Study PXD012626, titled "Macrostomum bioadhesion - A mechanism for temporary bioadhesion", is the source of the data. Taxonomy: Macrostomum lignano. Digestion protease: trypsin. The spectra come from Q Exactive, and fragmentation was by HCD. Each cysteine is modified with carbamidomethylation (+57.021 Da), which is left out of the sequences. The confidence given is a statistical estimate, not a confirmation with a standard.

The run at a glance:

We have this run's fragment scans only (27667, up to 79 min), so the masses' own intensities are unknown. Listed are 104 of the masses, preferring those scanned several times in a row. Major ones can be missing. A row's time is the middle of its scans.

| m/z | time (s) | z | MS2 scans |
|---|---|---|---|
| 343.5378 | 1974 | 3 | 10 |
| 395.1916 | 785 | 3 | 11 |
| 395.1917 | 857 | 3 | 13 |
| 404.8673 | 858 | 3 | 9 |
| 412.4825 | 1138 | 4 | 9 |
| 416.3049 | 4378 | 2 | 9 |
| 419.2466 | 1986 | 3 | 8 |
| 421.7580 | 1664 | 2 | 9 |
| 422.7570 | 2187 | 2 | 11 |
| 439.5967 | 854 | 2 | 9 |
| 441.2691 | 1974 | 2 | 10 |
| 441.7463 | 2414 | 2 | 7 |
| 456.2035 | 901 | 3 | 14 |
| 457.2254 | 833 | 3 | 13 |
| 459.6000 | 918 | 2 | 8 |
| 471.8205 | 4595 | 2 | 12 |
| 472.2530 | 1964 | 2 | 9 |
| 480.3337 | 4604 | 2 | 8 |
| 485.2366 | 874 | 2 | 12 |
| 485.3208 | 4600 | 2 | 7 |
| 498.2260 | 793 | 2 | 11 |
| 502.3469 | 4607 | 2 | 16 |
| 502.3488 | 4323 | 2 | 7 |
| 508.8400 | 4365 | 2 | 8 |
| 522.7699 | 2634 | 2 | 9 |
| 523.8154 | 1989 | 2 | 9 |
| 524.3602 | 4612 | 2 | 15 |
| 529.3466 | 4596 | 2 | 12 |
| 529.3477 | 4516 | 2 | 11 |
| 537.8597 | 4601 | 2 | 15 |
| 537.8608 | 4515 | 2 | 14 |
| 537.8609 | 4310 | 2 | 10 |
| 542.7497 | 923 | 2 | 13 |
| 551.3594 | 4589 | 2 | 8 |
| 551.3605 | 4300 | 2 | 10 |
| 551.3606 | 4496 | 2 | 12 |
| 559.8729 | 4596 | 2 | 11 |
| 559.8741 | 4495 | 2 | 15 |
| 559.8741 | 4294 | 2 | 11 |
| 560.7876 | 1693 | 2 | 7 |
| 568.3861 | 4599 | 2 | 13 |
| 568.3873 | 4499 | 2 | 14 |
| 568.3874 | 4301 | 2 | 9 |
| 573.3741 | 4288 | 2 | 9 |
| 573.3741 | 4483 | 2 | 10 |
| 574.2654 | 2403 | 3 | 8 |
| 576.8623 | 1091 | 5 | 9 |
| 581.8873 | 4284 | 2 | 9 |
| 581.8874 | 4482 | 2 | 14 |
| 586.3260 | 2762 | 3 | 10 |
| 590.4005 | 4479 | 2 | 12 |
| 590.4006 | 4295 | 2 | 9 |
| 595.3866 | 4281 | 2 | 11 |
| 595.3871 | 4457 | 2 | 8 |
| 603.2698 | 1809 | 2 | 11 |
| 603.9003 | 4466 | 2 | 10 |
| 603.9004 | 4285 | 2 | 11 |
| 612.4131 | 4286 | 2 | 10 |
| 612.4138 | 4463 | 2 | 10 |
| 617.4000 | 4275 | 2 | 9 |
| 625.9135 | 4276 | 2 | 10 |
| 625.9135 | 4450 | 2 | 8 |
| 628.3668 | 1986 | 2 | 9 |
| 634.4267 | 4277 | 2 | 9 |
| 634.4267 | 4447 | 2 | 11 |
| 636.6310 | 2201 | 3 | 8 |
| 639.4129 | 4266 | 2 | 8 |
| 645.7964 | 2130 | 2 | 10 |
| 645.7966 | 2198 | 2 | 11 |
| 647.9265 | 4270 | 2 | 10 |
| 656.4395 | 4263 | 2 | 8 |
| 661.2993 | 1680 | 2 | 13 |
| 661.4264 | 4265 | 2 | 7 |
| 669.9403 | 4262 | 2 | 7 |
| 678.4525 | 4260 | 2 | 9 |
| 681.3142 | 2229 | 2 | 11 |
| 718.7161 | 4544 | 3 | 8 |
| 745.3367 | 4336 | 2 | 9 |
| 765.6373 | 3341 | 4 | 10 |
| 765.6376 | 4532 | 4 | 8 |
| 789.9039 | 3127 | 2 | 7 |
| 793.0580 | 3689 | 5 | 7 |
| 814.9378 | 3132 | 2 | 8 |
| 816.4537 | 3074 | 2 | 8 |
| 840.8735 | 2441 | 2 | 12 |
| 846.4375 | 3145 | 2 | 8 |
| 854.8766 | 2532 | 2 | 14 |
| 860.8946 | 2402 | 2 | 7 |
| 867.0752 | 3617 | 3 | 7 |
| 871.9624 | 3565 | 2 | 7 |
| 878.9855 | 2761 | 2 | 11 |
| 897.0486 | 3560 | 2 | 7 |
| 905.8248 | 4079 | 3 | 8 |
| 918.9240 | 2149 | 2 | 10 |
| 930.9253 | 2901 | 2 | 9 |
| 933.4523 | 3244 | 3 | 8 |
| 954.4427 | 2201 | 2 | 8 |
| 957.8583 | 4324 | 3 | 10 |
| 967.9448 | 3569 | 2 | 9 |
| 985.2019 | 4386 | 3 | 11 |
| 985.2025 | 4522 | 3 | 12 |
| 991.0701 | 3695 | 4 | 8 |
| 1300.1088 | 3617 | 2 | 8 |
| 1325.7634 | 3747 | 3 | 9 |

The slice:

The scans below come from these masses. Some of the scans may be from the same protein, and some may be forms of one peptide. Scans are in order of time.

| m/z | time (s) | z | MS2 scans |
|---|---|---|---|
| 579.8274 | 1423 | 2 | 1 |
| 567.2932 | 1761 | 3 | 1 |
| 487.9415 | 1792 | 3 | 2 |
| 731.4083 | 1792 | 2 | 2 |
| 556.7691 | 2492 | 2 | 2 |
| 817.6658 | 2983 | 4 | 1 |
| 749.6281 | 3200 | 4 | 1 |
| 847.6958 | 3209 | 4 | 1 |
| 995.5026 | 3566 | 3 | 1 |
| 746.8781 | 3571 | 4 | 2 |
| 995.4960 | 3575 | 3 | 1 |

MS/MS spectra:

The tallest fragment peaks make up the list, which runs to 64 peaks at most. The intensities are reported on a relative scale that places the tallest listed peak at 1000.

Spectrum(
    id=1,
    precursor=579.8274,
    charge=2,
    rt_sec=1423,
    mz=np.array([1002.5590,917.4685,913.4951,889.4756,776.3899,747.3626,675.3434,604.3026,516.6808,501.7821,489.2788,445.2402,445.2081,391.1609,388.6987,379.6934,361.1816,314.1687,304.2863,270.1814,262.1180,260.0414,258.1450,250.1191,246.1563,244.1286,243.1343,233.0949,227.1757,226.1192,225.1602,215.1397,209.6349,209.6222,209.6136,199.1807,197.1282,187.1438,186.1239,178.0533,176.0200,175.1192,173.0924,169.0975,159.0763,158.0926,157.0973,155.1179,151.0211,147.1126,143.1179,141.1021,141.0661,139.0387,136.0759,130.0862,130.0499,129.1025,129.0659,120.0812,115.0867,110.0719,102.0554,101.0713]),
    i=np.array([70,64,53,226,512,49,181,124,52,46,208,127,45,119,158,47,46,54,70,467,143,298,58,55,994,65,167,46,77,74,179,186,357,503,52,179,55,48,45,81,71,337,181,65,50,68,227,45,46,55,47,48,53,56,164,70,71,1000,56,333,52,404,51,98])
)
Candidates: {"GVLLTADKDAR": "99%"}
Source protein: Aconitate hydratase, mitochondrial (A0A1I8GD75)
Assigned peaks:
  129.1025 a2
  246.1563 y2
  776.3899 y7
  270.1814 b3
  175.1192 y1
  157.0973 b2
  889.4756 y8
  489.2788 y4
  215.1397 internal LT
  173.0924 internal TA
  675.3434 y6
  199.1807 internal LL-CO
  388.6987 y7++
  445.2402 y8++
  604.3026 y5
  227.1757 internal LL
  1002.5590 y9
  158.0926 y1-NH3
  244.1286 internal DK
  197.1282 internal LT-H2O
  913.4951 b9
  187.1438 internal LT-CO
  379.6934 y7-H2O++
  501.7821 y9++
  361.1816 y3

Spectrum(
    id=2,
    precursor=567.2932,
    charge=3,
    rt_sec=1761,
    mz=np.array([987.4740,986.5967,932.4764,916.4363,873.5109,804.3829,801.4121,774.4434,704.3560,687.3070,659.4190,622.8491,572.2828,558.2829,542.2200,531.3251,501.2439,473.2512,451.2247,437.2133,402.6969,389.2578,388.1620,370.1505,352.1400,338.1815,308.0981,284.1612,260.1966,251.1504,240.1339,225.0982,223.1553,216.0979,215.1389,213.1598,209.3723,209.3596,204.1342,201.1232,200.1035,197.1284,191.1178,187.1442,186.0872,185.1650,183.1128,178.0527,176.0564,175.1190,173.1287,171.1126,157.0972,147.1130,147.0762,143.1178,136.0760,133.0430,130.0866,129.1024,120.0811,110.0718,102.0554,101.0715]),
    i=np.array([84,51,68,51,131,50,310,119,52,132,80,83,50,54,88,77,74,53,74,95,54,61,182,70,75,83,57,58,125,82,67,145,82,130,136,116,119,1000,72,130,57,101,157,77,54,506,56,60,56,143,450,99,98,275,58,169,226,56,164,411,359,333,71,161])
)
Candidates: {"VLYSHLADPSNQDIK": "99%"}
Source protein: Aconitate hydratase, mitochondrial (A0A1I8GD75)
Assigned peaks:
  185.1650 a2
  129.1024 y1-H2O
  110.0718 immonium H
  801.4121 y7
  147.1130 y1
  136.0760 immonium Y
  388.1620 internal YSH
  130.0866 y1-NH3
  101.0715 immonium Q
  260.1966 y2
  213.1598 b2
  437.2133 internal HLAD
  542.2200 internal PSNQD
  987.4740 y9
  338.1815 internal SHL
  501.2439 internal LYSH
  370.1505 internal YSH-H2O
  704.3560 y6
  916.4363 y8

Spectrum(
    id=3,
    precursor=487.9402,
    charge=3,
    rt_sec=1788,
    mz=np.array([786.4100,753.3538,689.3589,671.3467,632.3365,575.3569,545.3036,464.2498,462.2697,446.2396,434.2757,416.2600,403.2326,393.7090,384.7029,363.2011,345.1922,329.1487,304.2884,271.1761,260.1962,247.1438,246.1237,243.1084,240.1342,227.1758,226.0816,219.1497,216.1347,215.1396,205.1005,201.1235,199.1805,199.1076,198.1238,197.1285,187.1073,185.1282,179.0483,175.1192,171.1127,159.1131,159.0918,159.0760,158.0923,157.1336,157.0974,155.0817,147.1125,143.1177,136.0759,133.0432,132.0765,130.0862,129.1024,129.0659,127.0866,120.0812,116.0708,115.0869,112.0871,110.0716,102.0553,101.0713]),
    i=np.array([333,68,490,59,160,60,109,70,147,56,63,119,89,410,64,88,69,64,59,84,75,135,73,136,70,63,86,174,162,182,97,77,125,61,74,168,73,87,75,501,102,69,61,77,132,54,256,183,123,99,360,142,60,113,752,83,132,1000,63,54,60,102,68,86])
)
Candidates: {"SKFVITPGSEQIR": "99%"}
Source protein: Aconitate hydratase, mitochondrial (A0A1I8GD75)
Assigned peaks:
  120.0812 immonium F
  175.1192 y1
  689.3589 y6
  393.7090 y7++
  786.4100 y7
  155.0817 internal PG
  215.1396 internal IT
  219.1497 internal FV-CO
  197.1285 internal IT-H2O
  216.1347 b2
  632.3365 y5
  462.2697 b4
  247.1438 internal FV
  158.0923 y1-NH3
  127.0866 internal PG-CO
  416.2600 y3
  545.3036 y4
  363.2011 b3
  101.0713 immonium Q
  271.1761 y2-NH3
  198.1238 b2-H2O
  345.1922 b3-H2O
  102.0553 immonium E
  384.7029 y7-H2O++
  434.2757 a4
  199.1076 b2-NH3
  575.3569 b5
  112.0871 immonium R-NH3
  671.3467 y6-H2O

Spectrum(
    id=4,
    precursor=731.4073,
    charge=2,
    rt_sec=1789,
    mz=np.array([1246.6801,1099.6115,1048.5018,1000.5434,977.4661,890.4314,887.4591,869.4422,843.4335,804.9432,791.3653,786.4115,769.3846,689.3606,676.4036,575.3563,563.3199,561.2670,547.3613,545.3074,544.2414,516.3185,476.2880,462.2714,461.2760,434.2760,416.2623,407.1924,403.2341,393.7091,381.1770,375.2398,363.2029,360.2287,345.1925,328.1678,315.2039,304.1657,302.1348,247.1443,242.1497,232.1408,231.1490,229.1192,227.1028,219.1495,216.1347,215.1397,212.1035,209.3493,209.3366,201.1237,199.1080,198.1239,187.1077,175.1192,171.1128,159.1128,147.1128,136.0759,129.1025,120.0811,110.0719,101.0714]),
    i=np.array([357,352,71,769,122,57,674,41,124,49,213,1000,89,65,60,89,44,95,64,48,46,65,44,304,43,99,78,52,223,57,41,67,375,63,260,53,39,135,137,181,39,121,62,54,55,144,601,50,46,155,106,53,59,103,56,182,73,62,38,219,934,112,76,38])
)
The same neutral mass as scan 3, at another charge and at about the same time. Shared peaks include that scan's b4, b5, y1, y3, y4, y6, y7 and y7++.
Candidates: {"SKFVITPGSEQIR": "99%"}
Source protein: Aconitate hydratase, mitochondrial (A0A1I8GD75)
Assigned peaks:
  786.4115 y7
  1000.5434 y9
  887.4591 y8
  216.1347 b2
  363.2029 b3
  1246.6801 y11
  1099.6115 y10
  462.2714 b4
  345.1925 b3-H2O
  175.1192 y1
  247.1443 internal FV
  219.1495 internal FV-CO
  120.0811 immonium F
  198.1239 b2-H2O
  434.2760 a4
  769.3846 y7-NH3
  575.3563 b5
  416.2623 y3
  375.2398 internal KFV
  689.3606 y6
  547.3613 a5
  360.2287 internal FVI
  676.4036 b6
  199.1080 b2-NH3
  393.7091 y7++
  215.1397 internal IT
  545.3074 y4
  461.2760 internal FVIT
  869.4422 y8-H2O
  242.1497 internal QI
  101.0714 immonium Q
Probably mixed in: SVDLASVGTASGADGR, 2+, precursor 731.86. Ions: b2 187.1077, y2 232.1408, b3 302.1348, y9 791.3653, y10 890.4314, y11 977.4661, y12 1048.5018

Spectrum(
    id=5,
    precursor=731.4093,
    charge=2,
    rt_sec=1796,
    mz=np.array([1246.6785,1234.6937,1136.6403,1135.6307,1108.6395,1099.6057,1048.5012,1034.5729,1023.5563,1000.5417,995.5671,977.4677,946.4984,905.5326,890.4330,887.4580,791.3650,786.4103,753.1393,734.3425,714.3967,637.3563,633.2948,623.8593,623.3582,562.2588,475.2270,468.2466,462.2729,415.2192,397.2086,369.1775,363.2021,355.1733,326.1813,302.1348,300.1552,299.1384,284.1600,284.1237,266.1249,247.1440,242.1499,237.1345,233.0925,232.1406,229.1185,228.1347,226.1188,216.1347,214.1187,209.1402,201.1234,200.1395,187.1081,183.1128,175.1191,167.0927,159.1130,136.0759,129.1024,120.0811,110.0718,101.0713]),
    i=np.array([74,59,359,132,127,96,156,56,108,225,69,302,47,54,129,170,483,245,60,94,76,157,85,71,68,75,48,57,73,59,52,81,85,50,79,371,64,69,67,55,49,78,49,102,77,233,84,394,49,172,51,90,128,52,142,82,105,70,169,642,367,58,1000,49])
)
Same precursor as scan 4 and at about the same time. Recurring here: that scan's b3, b4, y1, y7, y8, y9, y10 and y11.
Candidates: {"SKFVITPGSEQIR": "90%"}
Source protein: Aconitate hydratase, mitochondrial (A0A1I8GD75)
Assigned peaks:
  786.4103 y7
  1000.5417 y9
  216.1347 b2
  887.4580 y8
  175.1191 y1
  1099.6057 y10
  363.2021 b3
  1246.6785 y11
  462.2729 b4
  120.0811 immonium F
  101.0713 immonium Q
Probably mixed in: SVDLASVGTASGADGR, 2+, precursor 731.86. Ions: b2 187.1081, y2 232.1406, b3 302.1348, b4 415.2192, y5 475.2270, y6 562.2588, y7 633.2948, y8 734.3425, y9 791.3650, y10 890.4330, y11 977.4677, y12 1048.5012

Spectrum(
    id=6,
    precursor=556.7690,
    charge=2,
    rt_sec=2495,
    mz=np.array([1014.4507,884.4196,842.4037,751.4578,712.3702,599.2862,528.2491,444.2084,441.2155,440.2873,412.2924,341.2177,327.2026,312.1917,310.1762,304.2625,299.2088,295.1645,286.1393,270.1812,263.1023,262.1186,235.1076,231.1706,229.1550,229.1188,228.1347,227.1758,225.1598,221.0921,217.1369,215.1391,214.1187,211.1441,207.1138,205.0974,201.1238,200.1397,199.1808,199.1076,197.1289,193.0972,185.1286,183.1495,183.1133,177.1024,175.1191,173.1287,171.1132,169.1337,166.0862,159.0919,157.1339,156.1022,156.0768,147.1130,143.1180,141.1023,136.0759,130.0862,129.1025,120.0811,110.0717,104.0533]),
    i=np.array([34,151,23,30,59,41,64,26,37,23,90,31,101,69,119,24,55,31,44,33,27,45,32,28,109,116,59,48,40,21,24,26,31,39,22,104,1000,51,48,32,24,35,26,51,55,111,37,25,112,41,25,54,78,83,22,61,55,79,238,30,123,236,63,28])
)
Candidates: {"DIGDLASMYK": "99%"}
Source protein: Aconitate hydratase, mitochondrial (A0A1I8GD75)
Assigned peaks:
  201.1238 a2
  136.0759 immonium Y
  884.4196 y8
  129.1025 y1-H2O
  310.1762 y2
  229.1188 b2
  171.1132 internal IG
  157.1339 internal LA-CO
  528.2491 y4
  147.1130 y1
  712.3702 y6
  143.1180 internal IG-CO
  286.1393 b3
  599.2862 y5
  441.2155 y3
  130.0862 y1-NH3
  104.0533 immonium M
  185.1286 internal LA

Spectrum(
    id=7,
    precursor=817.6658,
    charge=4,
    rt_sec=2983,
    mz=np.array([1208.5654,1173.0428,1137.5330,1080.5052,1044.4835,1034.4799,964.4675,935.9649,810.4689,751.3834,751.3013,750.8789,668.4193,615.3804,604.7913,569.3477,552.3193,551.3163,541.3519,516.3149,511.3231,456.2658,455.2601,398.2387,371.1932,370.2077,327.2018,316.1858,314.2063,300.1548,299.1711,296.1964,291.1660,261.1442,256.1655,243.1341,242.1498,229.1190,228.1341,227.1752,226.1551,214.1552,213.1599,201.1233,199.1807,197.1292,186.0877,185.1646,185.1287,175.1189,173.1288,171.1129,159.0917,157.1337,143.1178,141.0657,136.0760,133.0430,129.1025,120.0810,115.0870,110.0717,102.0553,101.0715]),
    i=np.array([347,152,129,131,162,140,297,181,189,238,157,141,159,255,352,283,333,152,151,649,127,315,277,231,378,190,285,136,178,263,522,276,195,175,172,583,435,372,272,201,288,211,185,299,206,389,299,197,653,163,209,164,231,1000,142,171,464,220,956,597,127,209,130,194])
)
Candidates: {"ALADIGGIVLANACGPCIGQWDRQDVPKGSK selected as M+1": "75%", "ALADIGGIVLAN[Deamidated]ACGPCIGQWDRQDVPKGSK": "15%"}
The 1 Da shift has two readings: isotope or deamidation.
Source protein: Aconitate hydratase, mitochondrial (A0A1I8GD75)
Assigned peaks for the leading candidate:
  157.1337 a2
  129.1025 y1-H2O
  185.1287 b2
  516.3149 y5
  299.1711 internal LAN
  371.1932 b4
  964.4675 y17++
  327.2018 internal GGIV
  228.1341 internal IGG
  300.1548 internal LAD
  615.3804 y6
  751.3834 y13++ isotope
  398.2387 internal VLAN
  159.0917 immonium W
  133.0430 immonium C(cam)
  291.1660 y3
  101.0715 immonium Q
  370.2077 internal LANA
  810.4689 b9
  935.9649 y16++
  256.1655 b3
  1044.4835 y18++
  750.8789 y13++

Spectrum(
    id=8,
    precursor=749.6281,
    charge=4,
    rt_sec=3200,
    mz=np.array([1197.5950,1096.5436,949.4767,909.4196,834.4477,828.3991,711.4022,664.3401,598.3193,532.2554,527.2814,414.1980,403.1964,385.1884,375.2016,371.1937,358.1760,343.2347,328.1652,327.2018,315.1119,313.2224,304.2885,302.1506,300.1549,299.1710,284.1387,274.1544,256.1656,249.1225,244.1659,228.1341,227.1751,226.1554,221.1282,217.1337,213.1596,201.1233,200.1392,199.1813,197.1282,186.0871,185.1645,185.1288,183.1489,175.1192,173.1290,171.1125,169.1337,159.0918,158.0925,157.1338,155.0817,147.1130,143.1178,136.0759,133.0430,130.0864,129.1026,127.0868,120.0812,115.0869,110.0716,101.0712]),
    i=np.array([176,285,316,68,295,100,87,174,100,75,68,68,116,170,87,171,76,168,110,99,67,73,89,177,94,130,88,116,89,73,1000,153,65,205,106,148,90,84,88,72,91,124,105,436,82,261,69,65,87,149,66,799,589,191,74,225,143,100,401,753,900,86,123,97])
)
Candidates: {"ALADIGGIVLANACGPCIGQWDRQDVPK selected as M+1": "85%"}
Source protein: Aconitate hydratase, mitochondrial (A0A1I8GD75)
Assigned peaks:
  244.1659 y2
  157.1338 a2
  185.1288 b2
  129.1026 y1-H2O
  226.1554 y2-H2O
  147.1130 y1
  371.1937 b4
  343.2347 y3
  228.1341 internal IGG
  159.0918 immonium W
  133.0430 immonium C(cam)
  299.1710 internal LAN
  828.3991 y14++
  130.0864 y1-NH3
  598.3193 b7
  327.2018 internal GGIV
  101.0712 immonium Q
  300.1549 internal LAD
  256.1656 b3
  711.4022 b8
  315.1119 internal CGP

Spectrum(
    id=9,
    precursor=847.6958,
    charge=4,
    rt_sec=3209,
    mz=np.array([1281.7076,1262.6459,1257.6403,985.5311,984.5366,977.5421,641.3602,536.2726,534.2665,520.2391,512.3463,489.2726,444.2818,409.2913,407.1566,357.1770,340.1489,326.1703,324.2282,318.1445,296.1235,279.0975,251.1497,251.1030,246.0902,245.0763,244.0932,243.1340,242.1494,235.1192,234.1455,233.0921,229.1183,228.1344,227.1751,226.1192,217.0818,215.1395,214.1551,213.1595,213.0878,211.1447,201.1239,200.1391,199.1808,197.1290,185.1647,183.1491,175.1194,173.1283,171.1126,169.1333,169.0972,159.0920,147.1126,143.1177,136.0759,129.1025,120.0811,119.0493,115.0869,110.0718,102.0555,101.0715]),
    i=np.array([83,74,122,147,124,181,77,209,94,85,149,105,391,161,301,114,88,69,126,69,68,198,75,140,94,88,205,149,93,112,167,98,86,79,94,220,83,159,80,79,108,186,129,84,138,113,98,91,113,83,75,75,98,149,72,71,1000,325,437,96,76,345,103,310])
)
Candidates: {"YDQLIEIDLSKLEPHVNGPFTPDLAHPISK selected as M+1": "50%", "YDQLIEIDLSKLEPHVN[Deamidated]GPFTPDLAHPISK": "5%"}
The 1 Da shift has two readings: isotope or deamidation.
Source protein: Aconitate hydratase, mitochondrial (A0A1I8GD75), if the peptide is right
Assigned peaks for the leading candidate:
  136.0759 immonium Y
  120.0811 immonium F
  444.2818 y4
  110.0718 immonium H
  129.1025 y1-H2O
  101.0715 immonium Q
  407.1566 b3
  279.0975 b2
  977.5421 y9
  234.1455 y2
  251.1030 a2
  357.1770 internal DQL
  489.2726 y9++
  102.0555 immonium E
  534.2665 internal PDLAH
  520.2391 b4
  147.1126 y1
  326.1703 internal PDL

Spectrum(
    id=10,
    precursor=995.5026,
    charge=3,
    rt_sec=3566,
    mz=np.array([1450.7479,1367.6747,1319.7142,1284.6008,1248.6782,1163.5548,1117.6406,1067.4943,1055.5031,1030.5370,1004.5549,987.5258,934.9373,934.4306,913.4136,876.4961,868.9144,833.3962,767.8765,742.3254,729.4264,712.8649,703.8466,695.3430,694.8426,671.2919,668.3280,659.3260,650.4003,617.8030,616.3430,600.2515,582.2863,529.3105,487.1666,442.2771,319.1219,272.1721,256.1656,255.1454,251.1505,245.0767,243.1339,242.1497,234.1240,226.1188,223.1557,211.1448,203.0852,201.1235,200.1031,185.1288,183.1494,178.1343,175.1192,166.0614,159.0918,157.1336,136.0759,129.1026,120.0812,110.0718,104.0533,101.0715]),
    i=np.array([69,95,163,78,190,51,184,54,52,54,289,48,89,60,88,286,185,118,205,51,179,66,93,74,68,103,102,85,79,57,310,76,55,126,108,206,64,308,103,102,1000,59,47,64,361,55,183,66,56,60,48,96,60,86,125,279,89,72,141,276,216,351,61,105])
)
Candidates: {"LHPDRVAMQDATAQMAMLQFISSGLPR": "99%"}
Source protein: Aconitate hydratase, mitochondrial (A0A1I8GD75)
Assigned peaks:
  251.1505 b2
  110.0718 immonium H
  616.3430 y6
  272.1721 y2
  1004.5549 y9
  876.4961 y8
  120.0812 immonium F
  442.2771 y4
  767.8765 b14++
  1248.6782 y11
  868.9144 b16++
  1117.6406 y10
  223.1557 a2
  729.4264 y7
  1319.7142 y12
  529.3105 y5
  175.1192 y1
  833.3962 b15++
  101.0715 immonium Q
  668.3280 b12++
  255.1454 y2-NH3
  1367.6747 y25++
  703.8466 b13++
  934.9373 b17++ isotope
  659.3260 b12-H2O++
  695.3430 b13-H2O++ isotope
  1450.7479 y13
  694.8426 b13-H2O++
  211.1448 internal LP
  242.1497 internal LQ
  104.0533 immonium M
  201.1235 internal IS
  183.1494 internal LP-CO
  934.4306 b17++
  617.8030 b11++
  203.0852 internal AM
  582.2863 b10++
  1163.5548 b10
  200.1031 internal AQ
  987.5258 y9-NH3

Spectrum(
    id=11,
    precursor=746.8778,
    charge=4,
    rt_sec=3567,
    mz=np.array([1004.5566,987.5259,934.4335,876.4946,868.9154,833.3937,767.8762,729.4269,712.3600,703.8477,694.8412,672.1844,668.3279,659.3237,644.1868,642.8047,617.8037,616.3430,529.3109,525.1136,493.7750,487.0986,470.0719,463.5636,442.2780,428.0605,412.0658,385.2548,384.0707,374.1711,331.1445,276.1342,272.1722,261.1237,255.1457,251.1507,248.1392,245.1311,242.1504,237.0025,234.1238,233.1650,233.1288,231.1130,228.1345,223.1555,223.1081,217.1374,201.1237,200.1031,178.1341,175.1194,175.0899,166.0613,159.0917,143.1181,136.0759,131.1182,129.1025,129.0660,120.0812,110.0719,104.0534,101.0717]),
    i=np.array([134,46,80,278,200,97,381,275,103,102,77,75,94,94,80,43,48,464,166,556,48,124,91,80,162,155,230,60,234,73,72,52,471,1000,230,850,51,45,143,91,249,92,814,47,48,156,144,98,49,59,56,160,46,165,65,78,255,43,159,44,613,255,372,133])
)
Same neutral mass as scan 10, at another charge and at about the same time. The peaks in common include that scan's y1, y2, y4, y5, y6, y7, y8 and y9.
Candidates: {"LHPDRVAMQDATAQMAMLQFISSGLPR": "99%"}
Source protein: Aconitate hydratase, mitochondrial (A0A1I8GD75)
Assigned peaks:
  251.1507 b2
  120.0812 immonium F
  272.1722 y2
  616.3430 y6
  767.8762 b14++
  104.0534 immonium M
  876.4946 y8
  729.4269 y7
  110.0719 immonium H
  255.1457 y2-NH3
  868.9154 b16++
  529.3109 y5
  442.2780 y4
  175.1194 y1
  223.1555 a2
  242.1504 internal LQ
  1004.5566 y9
  101.0717 immonium Q
  703.8477 b13++
  217.1374 internal ML-CO
  833.3937 b15++
  668.3279 b12++
  659.3237 b12-H2O++
  934.4335 b17++
  694.8412 b13-H2O++
  331.1445 internal AMQ
  385.2548 y3
  200.1031 internal AQ
  276.1342 internal QF
  248.1392 internal QF-CO
  201.1237 internal IS
  617.8037 b11++
  493.7750 y9-H2O++
  987.5259 y9-NH3
  245.1311 internal ML

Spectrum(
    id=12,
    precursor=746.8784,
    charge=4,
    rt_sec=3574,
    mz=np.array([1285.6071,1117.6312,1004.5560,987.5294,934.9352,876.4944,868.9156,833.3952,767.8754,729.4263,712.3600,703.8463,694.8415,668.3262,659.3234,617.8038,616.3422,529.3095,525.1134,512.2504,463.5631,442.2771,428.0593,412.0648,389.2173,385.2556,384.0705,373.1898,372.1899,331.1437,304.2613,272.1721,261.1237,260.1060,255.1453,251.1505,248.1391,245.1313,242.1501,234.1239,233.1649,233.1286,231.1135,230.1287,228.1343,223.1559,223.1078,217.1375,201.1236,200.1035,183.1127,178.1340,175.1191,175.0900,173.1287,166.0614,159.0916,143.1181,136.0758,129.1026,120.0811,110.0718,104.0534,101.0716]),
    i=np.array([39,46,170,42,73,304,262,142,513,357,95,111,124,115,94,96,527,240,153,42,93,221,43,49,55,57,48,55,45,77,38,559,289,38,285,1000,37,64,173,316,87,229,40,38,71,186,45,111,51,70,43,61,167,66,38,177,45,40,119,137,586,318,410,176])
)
The same neutral mass as scan 10, in a different charge state and at about the same time. The peaks in common include scan 10's y2, y4, y5, y6, y7, y8, y9 and y10.
Candidates: {"LHPDRVAMQDATAQMAMLQFISSGLPR": "99%"}
Source protein: Aconitate hydratase, mitochondrial (A0A1I8GD75)
Assigned peaks:
  251.1505 b2
  120.0811 immonium F
  272.1721 y2
  616.3422 y6
  767.8754 b14++
  104.0534 immonium M
  729.4263 y7
  110.0718 immonium H
  876.4944 y8
  255.1453 y2-NH3
  868.9156 b16++
  529.3095 y5
  442.2771 y4
  223.1559 a2
  101.0716 immonium Q
  242.1501 internal LQ
  1004.5560 y9
  175.1191 y1
  833.3952 b15++
  694.8415 b13-H2O++
  668.3262 b12++
  217.1375 internal ML-CO
  703.8463 b13++
  617.8038 b11++
  659.3234 b12-H2O++
  331.1437 internal AMQ
  200.1035 internal AQ
  245.1313 internal ML
  385.2556 y3
  373.1898 internal MLQ
  389.2173 internal LQF
  201.1236 internal IS
  1117.6312 y10
  372.1899 internal ATAQ
  183.1127 internal IS-H2O
  987.5294 y9-NH3
  512.2504 b14+++
  173.1287 internal IS-CO
  260.1060 internal MQ

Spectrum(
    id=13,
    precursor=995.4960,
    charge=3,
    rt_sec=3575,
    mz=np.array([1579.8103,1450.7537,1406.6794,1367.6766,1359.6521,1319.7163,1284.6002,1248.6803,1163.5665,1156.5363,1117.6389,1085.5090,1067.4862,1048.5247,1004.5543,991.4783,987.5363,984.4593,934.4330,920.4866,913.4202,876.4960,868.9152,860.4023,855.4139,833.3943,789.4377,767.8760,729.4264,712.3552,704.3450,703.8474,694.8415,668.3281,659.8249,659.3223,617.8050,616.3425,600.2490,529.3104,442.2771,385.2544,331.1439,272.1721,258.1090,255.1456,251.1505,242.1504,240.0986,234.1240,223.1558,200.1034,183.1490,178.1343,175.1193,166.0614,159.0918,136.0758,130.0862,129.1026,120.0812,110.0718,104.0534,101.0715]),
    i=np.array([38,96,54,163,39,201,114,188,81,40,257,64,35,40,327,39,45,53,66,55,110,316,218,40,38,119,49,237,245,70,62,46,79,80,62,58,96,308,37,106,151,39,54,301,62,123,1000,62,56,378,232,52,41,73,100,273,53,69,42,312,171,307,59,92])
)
Same neutral mass as scan 11, in a different charge state and at about the same time. Recurring here: that scan's y2, y3, y4, y5, y6, y7, y8 and y9.
Candidates: {"LHPDRVAMQDATAQMAMLQFISSGLPR": "90%"}
Source protein: Aconitate hydratase, mitochondrial (A0A1I8GD75)
Assigned peaks:
  251.1505 b2
  1004.5543 y9
  876.4960 y8
  616.3425 y6
  110.0718 immonium H
  272.1721 y2
  1117.6389 y10
  729.4264 y7
  767.8760 b14++
  223.1558 a2
  868.9152 b16++
  1319.7163 y12
  1248.6803 y11
  120.0812 immonium F
  1367.6766 y25++
  442.2771 y4
  255.1456 y2-NH3
  833.3943 b15++
  529.3104 y5
  175.1193 y1
  617.8050 b11++
  1450.7537 y13
  101.0715 immonium Q
  1163.5665 b10
  668.3281 b12++
  694.8415 b13-H2O++
  934.4330 b17++
  659.8249 b12-H2O++ isotope
  704.3450 b13++ isotope
  242.1504 internal LQ
  104.0534 immonium M
  659.3223 b12-H2O++
  920.4866 b8
  331.1439 internal AMQ
  1406.6794 b13
  200.1034 internal AQ
  789.4377 b7
  703.8474 b13++
  987.5363 y9-NH3
  860.4023 b16-NH3++
  385.2544 y3

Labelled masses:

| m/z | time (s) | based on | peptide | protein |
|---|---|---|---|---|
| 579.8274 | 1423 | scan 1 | GVLLTADKDAR | Aconitate hydratase, mitochondrial (A0A1I8GD75) |
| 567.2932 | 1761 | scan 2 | VLYSHLADPSNQDIK | Aconitate hydratase, mitochondrial (A0A1I8GD75) |
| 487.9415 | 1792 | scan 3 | SKFVITPGSEQIR | Aconitate hydratase, mitochondrial (A0A1I8GD75) |
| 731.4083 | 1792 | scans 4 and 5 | SKFVITPGSEQIR | Aconitate hydratase, mitochondrial (A0A1I8GD75) |
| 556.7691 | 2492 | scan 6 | DIGDLASMYK | Aconitate hydratase, mitochondrial (A0A1I8GD75) |
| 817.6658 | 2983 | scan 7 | ALADIGGIVLANACGPCIGQWDRQDVPKGSK selected as M+1 (uncertain) | Aconitate hydratase, mitochondrial (A0A1I8GD75) |
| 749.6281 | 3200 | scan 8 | ALADIGGIVLANACGPCIGQWDRQDVPK selected as M+1 | Aconitate hydratase, mitochondrial (A0A1I8GD75) |
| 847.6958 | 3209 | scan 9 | YDQLIEIDLSKLEPHVNGPFTPDLAHPISK selected as M+1 (uncertain) | Aconitate hydratase, mitochondrial (A0A1I8GD75), if the peptide is right |
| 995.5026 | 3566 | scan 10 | LHPDRVAMQDATAQMAMLQFISSGLPR | Aconitate hydratase, mitochondrial (A0A1I8GD75) |
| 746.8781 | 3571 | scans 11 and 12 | LHPDRVAMQDATAQMAMLQFISSGLPR | Aconitate hydratase, mitochondrial (A0A1I8GD75) |
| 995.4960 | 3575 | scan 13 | LHPDRVAMQDATAQMAMLQFISSGLPR | Aconitate hydratase, mitochondrial (A0A1I8GD75) |

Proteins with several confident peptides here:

- Scans 1, 2, 3, 4, 5, 6, 7, 8, 10, 11, 12 and 13: 7 peptides of Aconitate hydratase, mitochondrial (A0A1I8GD75). These scans cover residues 86-100, 108-134, 331-351, 430-442 and 453-483 of its 800 residues. Scan 9 may belong here too.